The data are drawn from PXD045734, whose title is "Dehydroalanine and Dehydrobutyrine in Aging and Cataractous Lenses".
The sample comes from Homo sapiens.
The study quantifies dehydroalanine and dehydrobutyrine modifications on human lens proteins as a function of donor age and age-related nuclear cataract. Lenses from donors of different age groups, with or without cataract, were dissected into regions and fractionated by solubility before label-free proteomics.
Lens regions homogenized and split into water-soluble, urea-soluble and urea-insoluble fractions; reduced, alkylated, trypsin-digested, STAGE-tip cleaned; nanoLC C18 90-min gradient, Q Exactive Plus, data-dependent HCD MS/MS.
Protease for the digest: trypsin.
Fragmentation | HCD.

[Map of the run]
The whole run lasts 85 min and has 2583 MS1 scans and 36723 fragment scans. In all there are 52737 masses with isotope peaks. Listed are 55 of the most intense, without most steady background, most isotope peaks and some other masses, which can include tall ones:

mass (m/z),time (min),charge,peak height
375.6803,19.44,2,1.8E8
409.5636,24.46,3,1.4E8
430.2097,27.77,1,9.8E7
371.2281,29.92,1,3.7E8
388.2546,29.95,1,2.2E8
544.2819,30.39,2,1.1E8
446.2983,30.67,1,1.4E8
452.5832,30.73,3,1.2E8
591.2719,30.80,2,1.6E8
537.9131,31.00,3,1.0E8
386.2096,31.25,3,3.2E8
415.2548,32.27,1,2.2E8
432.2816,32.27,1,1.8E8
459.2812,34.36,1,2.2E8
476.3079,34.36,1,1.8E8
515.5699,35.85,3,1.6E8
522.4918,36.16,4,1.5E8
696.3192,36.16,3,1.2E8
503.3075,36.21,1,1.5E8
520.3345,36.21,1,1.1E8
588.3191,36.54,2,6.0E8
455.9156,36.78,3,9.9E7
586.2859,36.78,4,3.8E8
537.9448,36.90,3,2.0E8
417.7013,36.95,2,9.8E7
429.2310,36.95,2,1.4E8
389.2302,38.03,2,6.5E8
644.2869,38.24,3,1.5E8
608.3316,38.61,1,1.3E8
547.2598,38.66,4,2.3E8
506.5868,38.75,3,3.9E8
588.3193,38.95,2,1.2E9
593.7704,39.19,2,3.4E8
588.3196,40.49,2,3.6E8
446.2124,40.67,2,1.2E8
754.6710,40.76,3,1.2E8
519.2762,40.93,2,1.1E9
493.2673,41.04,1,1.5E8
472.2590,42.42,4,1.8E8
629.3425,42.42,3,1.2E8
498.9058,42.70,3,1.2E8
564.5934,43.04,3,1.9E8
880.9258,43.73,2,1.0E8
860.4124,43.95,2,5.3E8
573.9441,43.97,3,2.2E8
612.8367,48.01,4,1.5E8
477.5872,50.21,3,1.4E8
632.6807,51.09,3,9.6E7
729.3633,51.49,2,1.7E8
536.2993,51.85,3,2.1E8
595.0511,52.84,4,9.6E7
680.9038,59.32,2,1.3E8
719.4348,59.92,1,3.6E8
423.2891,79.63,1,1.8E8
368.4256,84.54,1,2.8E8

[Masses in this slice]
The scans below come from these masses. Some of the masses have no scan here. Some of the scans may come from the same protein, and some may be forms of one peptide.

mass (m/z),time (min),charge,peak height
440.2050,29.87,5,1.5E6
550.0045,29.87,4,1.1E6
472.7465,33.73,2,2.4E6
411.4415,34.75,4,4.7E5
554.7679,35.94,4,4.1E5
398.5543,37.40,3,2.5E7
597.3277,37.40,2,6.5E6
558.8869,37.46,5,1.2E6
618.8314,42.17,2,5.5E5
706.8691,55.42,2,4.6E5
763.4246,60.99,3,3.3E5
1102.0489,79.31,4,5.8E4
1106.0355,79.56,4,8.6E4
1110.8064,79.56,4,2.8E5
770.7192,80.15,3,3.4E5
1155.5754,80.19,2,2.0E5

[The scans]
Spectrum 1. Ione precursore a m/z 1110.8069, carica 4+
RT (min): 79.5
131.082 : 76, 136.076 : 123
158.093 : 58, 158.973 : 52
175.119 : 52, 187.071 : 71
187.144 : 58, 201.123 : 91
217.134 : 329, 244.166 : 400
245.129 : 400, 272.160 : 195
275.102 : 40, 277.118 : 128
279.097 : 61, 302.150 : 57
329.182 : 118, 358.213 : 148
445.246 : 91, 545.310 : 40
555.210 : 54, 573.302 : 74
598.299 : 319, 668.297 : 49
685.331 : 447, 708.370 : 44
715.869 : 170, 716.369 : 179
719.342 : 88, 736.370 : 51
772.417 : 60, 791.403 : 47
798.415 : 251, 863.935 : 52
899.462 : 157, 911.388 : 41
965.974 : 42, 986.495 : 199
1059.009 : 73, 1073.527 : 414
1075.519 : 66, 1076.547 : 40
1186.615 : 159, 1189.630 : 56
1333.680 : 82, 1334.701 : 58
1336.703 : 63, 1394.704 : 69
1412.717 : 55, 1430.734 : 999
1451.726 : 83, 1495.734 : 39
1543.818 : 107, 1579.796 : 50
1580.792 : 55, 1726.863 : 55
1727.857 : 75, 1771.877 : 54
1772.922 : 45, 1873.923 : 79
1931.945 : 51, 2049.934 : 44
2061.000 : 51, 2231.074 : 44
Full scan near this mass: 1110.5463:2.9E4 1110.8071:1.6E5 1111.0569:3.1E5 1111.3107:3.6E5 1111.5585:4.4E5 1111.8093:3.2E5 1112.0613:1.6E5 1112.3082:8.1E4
Peptide call: [Carbamidomethyl]-TLGPFYPSRLFDQFFGEGLFEYDLLPFLSSTISPYYR
Conf.: 25%
Labelled peaks: 1430.734 y12, 685.331 y5, 1073.527 y9, 244.166 a2, 245.129 internal PF, 217.134 internal PF-CO, 598.299 y4, 798.415 y6, 986.495 y8, 272.160 b2, 716.369 internal PSRLFD, 715.869 y12++, 1186.615 y10, 899.462 y7, 358.213 internal LPF, 277.118 internal FE, 136.076 imm. Y, 329.182 b3, 1543.818 y13, 201.123 internal LS, 445.246 internal PFLS, 1451.726 b12, 1333.680 y11, 1873.923 b15, 131.082 a1, 1727.857 b29++, 573.302 b5, 1059.009 b18++, 187.071 internal GE, 1336.703 b11, 279.097 internal YD, 772.417 y13++, 158.093 y1-NH3, 302.150 internal GPF, 1189.630 b10, 1412.717 y12-H2O, 1726.863 b14, 1580.792 b13 iso1, 555.210 internal FEYD, 175.119 y1, 863.935 b14++, 736.370 b6, 1579.796 b13, 668.297 y5-NH3, 708.370 a6, 965.974 b16++, 545.310 a5, 1076.547 b9

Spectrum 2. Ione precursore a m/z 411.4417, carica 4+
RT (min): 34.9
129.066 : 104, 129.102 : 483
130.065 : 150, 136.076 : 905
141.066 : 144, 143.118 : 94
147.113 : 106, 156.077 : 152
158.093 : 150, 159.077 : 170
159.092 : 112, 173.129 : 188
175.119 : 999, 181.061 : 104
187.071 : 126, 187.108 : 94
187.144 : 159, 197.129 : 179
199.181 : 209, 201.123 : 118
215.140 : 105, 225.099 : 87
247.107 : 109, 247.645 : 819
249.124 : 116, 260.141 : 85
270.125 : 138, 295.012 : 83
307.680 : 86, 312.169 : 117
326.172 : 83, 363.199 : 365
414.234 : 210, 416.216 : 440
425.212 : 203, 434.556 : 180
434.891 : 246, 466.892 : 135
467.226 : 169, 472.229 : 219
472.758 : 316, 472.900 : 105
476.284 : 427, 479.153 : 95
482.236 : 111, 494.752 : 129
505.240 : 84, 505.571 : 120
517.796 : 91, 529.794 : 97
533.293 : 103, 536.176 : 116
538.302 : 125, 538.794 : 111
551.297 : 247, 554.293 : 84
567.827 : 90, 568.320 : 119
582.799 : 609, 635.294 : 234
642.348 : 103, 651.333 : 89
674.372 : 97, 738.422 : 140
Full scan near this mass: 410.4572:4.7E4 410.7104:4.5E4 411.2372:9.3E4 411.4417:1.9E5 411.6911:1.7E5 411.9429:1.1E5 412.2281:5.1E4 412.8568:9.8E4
Peptide call: [Gln->pyro-Glu]-QDDHGYISREFHR
Conf.: 99%
Labelled peaks: 175.119 y1, 136.076 imm. Y, 582.799 y9++, 416.216 y6++, 472.758 y7++, 434.891 y10+++ iso1, 434.556 y10+++, 158.093 y1-NH3, 536.176 b5, 472.900 y11+++, 479.153 b4, 651.333 y10++, 554.293 y8++, 326.172 y10++++

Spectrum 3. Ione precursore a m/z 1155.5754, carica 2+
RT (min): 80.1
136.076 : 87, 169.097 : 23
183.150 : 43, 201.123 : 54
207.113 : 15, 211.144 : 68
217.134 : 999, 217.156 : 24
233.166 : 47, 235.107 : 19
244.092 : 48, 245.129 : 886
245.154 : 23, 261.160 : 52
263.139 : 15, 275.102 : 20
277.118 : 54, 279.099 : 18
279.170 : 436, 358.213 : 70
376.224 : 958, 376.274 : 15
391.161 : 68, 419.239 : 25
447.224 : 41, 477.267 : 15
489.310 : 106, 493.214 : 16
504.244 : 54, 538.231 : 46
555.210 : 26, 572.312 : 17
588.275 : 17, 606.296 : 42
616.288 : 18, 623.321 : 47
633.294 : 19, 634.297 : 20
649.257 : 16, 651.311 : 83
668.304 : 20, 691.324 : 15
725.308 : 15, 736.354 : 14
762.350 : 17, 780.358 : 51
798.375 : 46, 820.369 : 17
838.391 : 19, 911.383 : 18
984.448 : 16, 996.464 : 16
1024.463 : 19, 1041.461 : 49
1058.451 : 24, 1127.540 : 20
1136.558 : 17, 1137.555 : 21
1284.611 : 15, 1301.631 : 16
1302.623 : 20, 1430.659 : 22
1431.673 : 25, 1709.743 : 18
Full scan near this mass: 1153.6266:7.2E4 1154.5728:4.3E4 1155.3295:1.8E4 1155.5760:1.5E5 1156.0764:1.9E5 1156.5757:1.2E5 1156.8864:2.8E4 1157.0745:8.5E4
Peptide call: LFDQFFGEGLFEYDLLPFL
Conf.: 99%
Labelled peaks: 217.134 internal PF-CO, 376.224 y3, 245.129 internal PF, 279.170 y2, 489.310 y4, 136.076 imm. Y, 651.311 b5, 358.213 y3-H2O, 391.161 internal FDQ, 211.144 internal LP, 504.244 b4, 277.118 internal FE, 261.160 b2, 780.358 b6-H2O, 1041.461 b9, 244.092 internal DQ, 233.166 a2, 623.321 a5, 538.231 internal FDQF, 798.375 b6, 183.150 internal LP-CO, 447.224 internal EGLF, 555.210 internal FEYD, 1431.673 b12 iso1, 1430.659 b12, 1137.555 b10-H2O iso1, 634.297 b5-NH3, 1302.623 b11 iso1, 633.294 b5-H2O, 838.391 b7-NH3, 279.099 internal YD, 1136.558 b10-H2O, 1301.631 b11, 984.448 b8, 1284.611 b11-NH3

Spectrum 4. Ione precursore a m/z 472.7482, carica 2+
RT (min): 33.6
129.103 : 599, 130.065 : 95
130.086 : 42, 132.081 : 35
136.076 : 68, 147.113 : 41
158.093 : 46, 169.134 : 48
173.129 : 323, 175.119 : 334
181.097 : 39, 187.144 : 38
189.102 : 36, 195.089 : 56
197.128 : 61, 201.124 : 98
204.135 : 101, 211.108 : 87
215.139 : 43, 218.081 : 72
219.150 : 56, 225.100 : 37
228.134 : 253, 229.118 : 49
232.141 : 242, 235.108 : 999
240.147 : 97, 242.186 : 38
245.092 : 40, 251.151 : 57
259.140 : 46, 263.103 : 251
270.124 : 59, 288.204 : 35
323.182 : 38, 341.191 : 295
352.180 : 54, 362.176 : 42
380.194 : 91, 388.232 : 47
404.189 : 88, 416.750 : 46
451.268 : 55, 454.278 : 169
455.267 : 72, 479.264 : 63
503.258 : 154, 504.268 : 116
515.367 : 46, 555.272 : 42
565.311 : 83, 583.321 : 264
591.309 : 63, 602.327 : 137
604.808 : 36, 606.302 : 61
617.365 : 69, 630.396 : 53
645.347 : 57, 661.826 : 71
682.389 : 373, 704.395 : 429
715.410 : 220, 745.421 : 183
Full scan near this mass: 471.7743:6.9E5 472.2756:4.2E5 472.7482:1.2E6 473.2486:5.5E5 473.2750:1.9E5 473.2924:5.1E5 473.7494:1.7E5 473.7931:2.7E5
Peptide call: DFVEIHGK
Conf.: 99%
Labelled peaks: 235.108 a2, 129.103 y1-H2O, 682.389 y6, 341.191 y3, 583.321 y5, 263.103 b2, 454.278 y4, 204.135 y2, 380.194 internal EIH, 565.311 y5-H2O, 479.264 internal VEIH, 362.176 b3, 130.086 y1-NH3, 147.113 y1, 245.092 b2-H2O, 323.182 y3-H2O

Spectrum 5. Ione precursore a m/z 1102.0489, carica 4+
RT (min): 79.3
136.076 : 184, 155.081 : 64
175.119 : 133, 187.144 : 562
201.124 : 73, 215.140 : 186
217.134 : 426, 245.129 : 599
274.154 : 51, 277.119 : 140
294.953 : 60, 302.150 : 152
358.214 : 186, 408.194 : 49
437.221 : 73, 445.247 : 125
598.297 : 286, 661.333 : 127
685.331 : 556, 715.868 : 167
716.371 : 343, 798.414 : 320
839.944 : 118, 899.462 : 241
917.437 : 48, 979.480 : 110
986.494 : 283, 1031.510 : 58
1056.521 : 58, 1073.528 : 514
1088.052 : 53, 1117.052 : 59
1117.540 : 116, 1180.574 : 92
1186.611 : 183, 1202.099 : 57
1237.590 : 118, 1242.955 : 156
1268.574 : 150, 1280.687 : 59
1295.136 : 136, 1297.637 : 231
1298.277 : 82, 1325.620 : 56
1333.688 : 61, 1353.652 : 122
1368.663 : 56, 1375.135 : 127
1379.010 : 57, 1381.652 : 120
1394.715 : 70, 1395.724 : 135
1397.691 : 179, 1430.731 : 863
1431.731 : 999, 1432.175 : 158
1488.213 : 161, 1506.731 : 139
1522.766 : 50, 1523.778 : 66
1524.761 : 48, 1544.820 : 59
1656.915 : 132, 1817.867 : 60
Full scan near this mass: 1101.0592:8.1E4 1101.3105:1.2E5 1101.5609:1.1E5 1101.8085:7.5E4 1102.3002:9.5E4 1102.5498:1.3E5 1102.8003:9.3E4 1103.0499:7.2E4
Peptide call: TLGPFYPSRLFDQFFGEGLFEYDLLPFLSSTISPYYR with a sodium ion in place of a proton (+21.982 Da); the site is not settled
Conf.: 90%
Labelled peaks: 1431.731 y12 iso1, 1430.731 y12, 245.129 internal PF, 187.144 a2, 685.331 y5, 1073.528 y9, 217.134 internal PF-CO, 716.371 internal PSRLFD, 798.414 y6, 598.297 y4, 986.494 y8, 899.462 y7, 215.140 b2, 358.214 internal LPF, 136.076 imm. Y, 1186.611 y10, 1397.691 y35+++, 715.868 y12++, 1488.213 b25++, 1242.955 y31+++, 302.150 internal GPF, 1295.136 y22++, 175.119 y1, 1656.915 y14, 661.333 b6-H2O, 1375.135 b23++, 445.247 internal PFLS, 201.124 internal LS, 1394.715 b12, 1523.778 b13 iso1, 155.081 internal GP, 1333.688 y11, 1117.052 y18++, 1202.099 y20++, 1368.663 y23++, 1522.766 b13, 408.194 internal PFY

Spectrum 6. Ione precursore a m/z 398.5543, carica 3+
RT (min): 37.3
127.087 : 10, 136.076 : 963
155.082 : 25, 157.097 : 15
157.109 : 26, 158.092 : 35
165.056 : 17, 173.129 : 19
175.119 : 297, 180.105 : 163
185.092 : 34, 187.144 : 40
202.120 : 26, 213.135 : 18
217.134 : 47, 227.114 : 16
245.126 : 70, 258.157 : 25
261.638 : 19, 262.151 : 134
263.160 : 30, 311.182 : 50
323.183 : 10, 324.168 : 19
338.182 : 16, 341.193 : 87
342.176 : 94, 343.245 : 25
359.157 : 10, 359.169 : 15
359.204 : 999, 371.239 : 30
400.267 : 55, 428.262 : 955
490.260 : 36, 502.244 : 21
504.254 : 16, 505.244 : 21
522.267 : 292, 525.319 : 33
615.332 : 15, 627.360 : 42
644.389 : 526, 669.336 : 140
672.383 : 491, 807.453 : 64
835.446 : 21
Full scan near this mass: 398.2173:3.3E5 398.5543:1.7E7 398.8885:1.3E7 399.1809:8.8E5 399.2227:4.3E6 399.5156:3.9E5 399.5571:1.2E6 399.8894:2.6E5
Peptide call: RTLGPFYPSR
Conf.: 99%
Labelled peaks: 359.204 y3, 136.076 imm. Y, 428.262 b4, 644.389 a6, 672.383 b6, 175.119 y1, 522.267 y4, 180.105 y3++, 669.336 y5, 262.151 y2, 342.176 y3-NH3, 341.193 y3-H2O, 245.126 y2-NH3, 807.453 a7, 400.267 a4, 158.092 y1-NH3, 185.092 internal PS, 525.319 b5, 371.239 b3, 263.160 b5++, 157.109 y1-H2O, 155.082 internal GP, 343.245 a3, 258.157 b2, 505.244 y4-NH3, 835.446 b7, 261.638 y4++, 504.254 y4-H2O, 157.097 internal PS-CO, 127.087 internal GP-CO

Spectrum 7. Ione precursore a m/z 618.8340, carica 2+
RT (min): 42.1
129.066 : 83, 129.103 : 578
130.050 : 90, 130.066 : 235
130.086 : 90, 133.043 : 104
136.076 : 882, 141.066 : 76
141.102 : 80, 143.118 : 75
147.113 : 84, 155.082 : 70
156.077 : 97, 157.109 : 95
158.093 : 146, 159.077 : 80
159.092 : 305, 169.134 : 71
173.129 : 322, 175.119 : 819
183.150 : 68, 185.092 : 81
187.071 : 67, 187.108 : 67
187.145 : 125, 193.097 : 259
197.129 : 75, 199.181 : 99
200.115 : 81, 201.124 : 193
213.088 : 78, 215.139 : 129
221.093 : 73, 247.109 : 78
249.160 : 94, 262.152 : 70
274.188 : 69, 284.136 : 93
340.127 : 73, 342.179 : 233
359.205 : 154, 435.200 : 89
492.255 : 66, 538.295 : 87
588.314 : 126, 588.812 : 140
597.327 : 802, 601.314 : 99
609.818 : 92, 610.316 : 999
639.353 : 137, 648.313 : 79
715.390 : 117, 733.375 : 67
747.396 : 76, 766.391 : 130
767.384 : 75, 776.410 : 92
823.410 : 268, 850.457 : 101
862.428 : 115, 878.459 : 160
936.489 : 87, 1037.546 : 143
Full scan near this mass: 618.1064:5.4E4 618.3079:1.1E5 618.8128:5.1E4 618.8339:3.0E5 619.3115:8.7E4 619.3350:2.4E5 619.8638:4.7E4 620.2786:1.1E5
Against scan 6, this peptide measures about 43.01 Da heavier. Recurring here: that scan's y1, y2 and y3. Shifted by that mass: scan 6's b6 to 715.390, b7 to 878.459.
Peptide call: [Carbamyl]-RTLGPFYPSR
Conf.: 85%
Labelled peaks: 610.316 prec-NH3++, 136.076 imm. Y, 175.119 y1, 823.410 y7, 342.179 y3-NH3, 878.459 b7, 359.205 y3, 158.093 y1-NH3, 1037.546 y9, 766.391 y6, 215.139 internal TL, 187.145 internal TL-CO, 715.390 b6, 850.457 a7, 157.109 y1-H2O, 284.136 b2-NH3, 609.818 prec-H2O++, 936.489 y8, 200.115 b1, 185.092 internal PS, 197.129 internal TL-H2O, 155.082 internal GP, 262.152 y2

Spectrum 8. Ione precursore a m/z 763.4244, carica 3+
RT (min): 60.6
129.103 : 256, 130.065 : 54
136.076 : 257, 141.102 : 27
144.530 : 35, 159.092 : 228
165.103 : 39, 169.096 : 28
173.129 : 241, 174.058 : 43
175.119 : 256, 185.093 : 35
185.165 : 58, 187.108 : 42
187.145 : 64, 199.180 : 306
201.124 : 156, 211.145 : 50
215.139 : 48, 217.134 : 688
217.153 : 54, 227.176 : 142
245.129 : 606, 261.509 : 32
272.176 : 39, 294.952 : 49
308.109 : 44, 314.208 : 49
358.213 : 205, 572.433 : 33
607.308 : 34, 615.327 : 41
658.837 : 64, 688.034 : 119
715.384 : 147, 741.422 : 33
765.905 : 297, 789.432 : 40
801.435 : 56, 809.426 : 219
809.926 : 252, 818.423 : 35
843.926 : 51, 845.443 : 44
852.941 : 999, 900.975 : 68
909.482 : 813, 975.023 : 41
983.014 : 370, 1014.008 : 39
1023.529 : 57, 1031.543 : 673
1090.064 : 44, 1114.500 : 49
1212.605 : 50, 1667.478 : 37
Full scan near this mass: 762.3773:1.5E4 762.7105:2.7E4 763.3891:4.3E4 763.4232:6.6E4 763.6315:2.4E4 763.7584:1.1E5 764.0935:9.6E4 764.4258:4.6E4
Peptide call: LLPFLSSTISPYYRQSLFR
Conf.: 99%
Labelled peaks: 852.941 y14++, 909.482 y15++, 217.134 internal PF-CO, 1031.543 y17++, 245.129 internal PF, 983.014 y16++, 199.180 a2, 765.905 y12++, 136.076 imm. Y, 175.119 y1, 809.926 y13++ iso1, 173.129 internal LS-CO, 809.426 y13++, 358.213 internal LPF, 201.124 internal LS, 715.384 y11++, 227.176 b2, 688.034 y17+++, 900.975 y15-NH3++, 658.837 y10++, 187.145 internal TI-CO, 843.926 y14-H2O++, 1212.605 y9-NH3, 211.145 internal LP, 215.139 internal TI, 975.023 b17-H2O++, 615.327 y9++, 789.432 y6-NH3, 185.093 internal SP

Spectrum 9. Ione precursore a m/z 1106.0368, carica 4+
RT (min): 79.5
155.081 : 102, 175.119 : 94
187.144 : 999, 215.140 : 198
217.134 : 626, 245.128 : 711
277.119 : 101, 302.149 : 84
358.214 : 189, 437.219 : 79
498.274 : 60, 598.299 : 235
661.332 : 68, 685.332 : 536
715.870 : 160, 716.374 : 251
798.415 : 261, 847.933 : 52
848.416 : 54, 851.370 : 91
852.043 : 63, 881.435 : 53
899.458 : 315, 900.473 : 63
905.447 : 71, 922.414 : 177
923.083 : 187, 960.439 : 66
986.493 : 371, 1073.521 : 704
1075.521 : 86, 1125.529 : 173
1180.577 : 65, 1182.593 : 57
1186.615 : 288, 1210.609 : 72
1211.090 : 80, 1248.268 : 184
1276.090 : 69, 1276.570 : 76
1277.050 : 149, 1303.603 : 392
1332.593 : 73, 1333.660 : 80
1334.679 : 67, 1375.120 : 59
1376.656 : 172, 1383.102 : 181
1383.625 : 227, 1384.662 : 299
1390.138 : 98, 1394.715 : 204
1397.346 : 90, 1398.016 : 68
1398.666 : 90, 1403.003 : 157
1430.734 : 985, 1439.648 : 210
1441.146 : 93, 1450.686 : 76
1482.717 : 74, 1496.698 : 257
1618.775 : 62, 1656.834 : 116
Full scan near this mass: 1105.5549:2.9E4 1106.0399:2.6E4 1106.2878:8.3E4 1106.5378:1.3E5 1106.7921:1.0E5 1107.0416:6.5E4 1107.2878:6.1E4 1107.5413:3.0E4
Peptide call: TLGPFYPSRLFDQFFGEGLFEYDLLPFLSSTISPYYR, carrying a calcium ion in place of two protons (+37.947 Da) at an undetermined site
Conf.: 40%
Labelled peaks: 187.144 a2, 1430.734 y12, 245.128 internal PF, 1073.521 y9, 217.134 internal PF-CO, 685.332 y5, 986.493 y8, 899.458 y7, 1186.615 y10, 798.415 y6, 716.374 internal PSRLFD, 598.299 y4, 1439.648 b24++, 1394.715 b12, 215.140 b2, 358.214 internal LPF, 1248.268 y31+++, 1383.102 b23++, 1376.656 y23++, 715.870 y12++, 1403.003 y35+++, 155.081 internal GP, 277.119 internal FE, 175.119 y1, 302.149 internal GPF, 905.447 y15++, 661.332 b6-H2O, 498.274 b5-H2O

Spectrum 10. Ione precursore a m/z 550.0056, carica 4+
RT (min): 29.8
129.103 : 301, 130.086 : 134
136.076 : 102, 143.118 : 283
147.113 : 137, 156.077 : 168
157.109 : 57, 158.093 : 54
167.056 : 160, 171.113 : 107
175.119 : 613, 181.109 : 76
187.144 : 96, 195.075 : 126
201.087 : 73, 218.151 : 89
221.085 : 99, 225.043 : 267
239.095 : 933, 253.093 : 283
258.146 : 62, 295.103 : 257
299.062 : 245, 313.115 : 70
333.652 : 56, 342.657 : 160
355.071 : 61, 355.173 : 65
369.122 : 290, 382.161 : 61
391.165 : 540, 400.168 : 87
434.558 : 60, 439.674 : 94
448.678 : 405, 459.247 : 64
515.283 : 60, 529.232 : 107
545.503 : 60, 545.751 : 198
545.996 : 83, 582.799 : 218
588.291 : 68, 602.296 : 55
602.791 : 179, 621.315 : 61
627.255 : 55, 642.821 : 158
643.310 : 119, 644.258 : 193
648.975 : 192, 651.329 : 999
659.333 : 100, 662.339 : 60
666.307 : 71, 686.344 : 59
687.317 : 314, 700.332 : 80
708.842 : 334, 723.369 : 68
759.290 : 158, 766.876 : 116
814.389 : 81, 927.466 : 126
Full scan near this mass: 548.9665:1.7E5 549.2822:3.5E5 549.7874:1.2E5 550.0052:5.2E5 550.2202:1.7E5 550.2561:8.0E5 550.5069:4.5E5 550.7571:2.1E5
Relative to scan 2, the neutral mass is about 554.26 Da heavier. The peaks in common include scan 2's y1, y9++, y10++ and y10+++.
Peptide call: HN[Deamidated]ERQDDHGYISREFHR
Conf.: 95%
Labelled peaks: 651.329 y10++, 175.119 y1, 391.165 b6++, 448.678 b7++, 708.842 y11++, 687.317 y16+++, 253.093 b2, 582.799 y9++, 545.751 prec-NH3++++, 648.975 y15+++, 642.821 y10-NH3++, 136.076 imm. Y, 439.674 b7-H2O++, 814.389 y6-NH3, 700.332 y11-NH3++, 588.291 y4, 459.247 y3, 382.161 b6-H2O++, 545.503 prec-H2O++++, 434.558 y10+++, 157.109 y1-H2O, 333.652 b5++, 627.255 b10++, 158.093 y1-NH3

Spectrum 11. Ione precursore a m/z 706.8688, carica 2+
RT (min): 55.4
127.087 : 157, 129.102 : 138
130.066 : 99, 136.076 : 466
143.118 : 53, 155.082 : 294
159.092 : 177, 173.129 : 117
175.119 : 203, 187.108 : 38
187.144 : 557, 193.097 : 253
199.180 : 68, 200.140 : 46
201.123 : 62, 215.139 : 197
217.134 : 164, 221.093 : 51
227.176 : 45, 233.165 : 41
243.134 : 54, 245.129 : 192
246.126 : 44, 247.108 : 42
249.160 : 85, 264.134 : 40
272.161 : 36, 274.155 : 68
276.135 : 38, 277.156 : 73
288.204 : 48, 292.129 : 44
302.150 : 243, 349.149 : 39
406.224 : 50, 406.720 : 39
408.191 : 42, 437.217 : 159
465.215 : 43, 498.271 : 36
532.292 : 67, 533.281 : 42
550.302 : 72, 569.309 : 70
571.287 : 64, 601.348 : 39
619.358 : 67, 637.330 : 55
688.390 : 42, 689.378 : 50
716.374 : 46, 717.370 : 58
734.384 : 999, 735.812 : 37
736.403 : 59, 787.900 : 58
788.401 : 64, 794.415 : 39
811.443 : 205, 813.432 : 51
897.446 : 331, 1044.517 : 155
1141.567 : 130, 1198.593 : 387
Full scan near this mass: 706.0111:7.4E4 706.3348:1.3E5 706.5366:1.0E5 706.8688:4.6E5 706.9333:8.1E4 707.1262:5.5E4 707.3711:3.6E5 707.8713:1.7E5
Peptide call: TLGPFYPSRLFD
Conf.: 98%
Labelled peaks: 734.384 y6, 187.144 a2, 136.076 imm. Y, 1198.593 y10, 897.446 y7, 155.082 internal GP, 302.150 internal GPF, 215.139 b2, 245.129 internal PF, 217.134 internal PF-CO, 127.087 internal GP-CO, 1044.517 y8, 1141.567 y9, 550.302 y4, 532.292 y4-H2O, 571.287 y9++, 637.330 y5, 716.374 y6-H2O, 465.215 internal GPFY, 408.191 internal PFY, 601.348 internal PSRLF, 498.271 b5-H2O, 272.161 b3

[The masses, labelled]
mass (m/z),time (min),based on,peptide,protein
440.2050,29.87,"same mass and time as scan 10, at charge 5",HN[Deamidated]ERQDDHGYISREFHR,CRYAA
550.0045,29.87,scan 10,HN[Deamidated]ERQDDHGYISREFHR,CRYAA
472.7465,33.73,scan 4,DFVEIHGK,CRYAA
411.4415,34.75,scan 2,[Gln->pyro-Glu]-QDDHGYISREFHR,CRYAA
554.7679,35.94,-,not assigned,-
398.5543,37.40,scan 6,RTLGPFYPSR,CRYAA
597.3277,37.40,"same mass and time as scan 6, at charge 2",RTLGPFYPSR,CRYAA
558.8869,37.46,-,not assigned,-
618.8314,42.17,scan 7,[Carbamyl]-RTLGPFYPSR,CRYAA
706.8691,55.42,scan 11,TLGPFYPSRLFD,CRYAA
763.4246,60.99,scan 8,LLPFLSSTISPYYRQSLFR,CRYAA
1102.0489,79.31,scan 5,"TLGPFYPSRLFDQFFGEGLFEYDLLPFLSSTISPYYR plus a sodium ion in place of a proton (+21.982 Da), site not determined",CRYAA
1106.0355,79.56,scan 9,TLGPFYPSRLFDQFFGEGLFEYDLLPFLSSTISPYYR with a calcium ion in place of two protons (+37.947 Da) (unlocalised) (only a guess),"CRYAA, if the peptide is right"
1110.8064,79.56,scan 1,[Carbamidomethyl]-TLGPFYPSRLFDQFFGEGLFEYDLLPFLSSTISPYYR (only a guess),"CRYAA, if the peptide is right"
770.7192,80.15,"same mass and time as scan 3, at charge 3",LFDQFFGEGLFEYDLLPFL,CRYAA
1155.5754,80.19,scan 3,LFDQFFGEGLFEYDLLPFL,CRYAA

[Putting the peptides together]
- Scans 2, 3, 4, 5, 6, 7, 8, 10 and 11: 8 peptides of Alpha-crystallin A chain (CRYAA, P02489). These scans cover residues 12-54 and 92-116 of its 173 residues. Scans 1 and 9 may belong here too.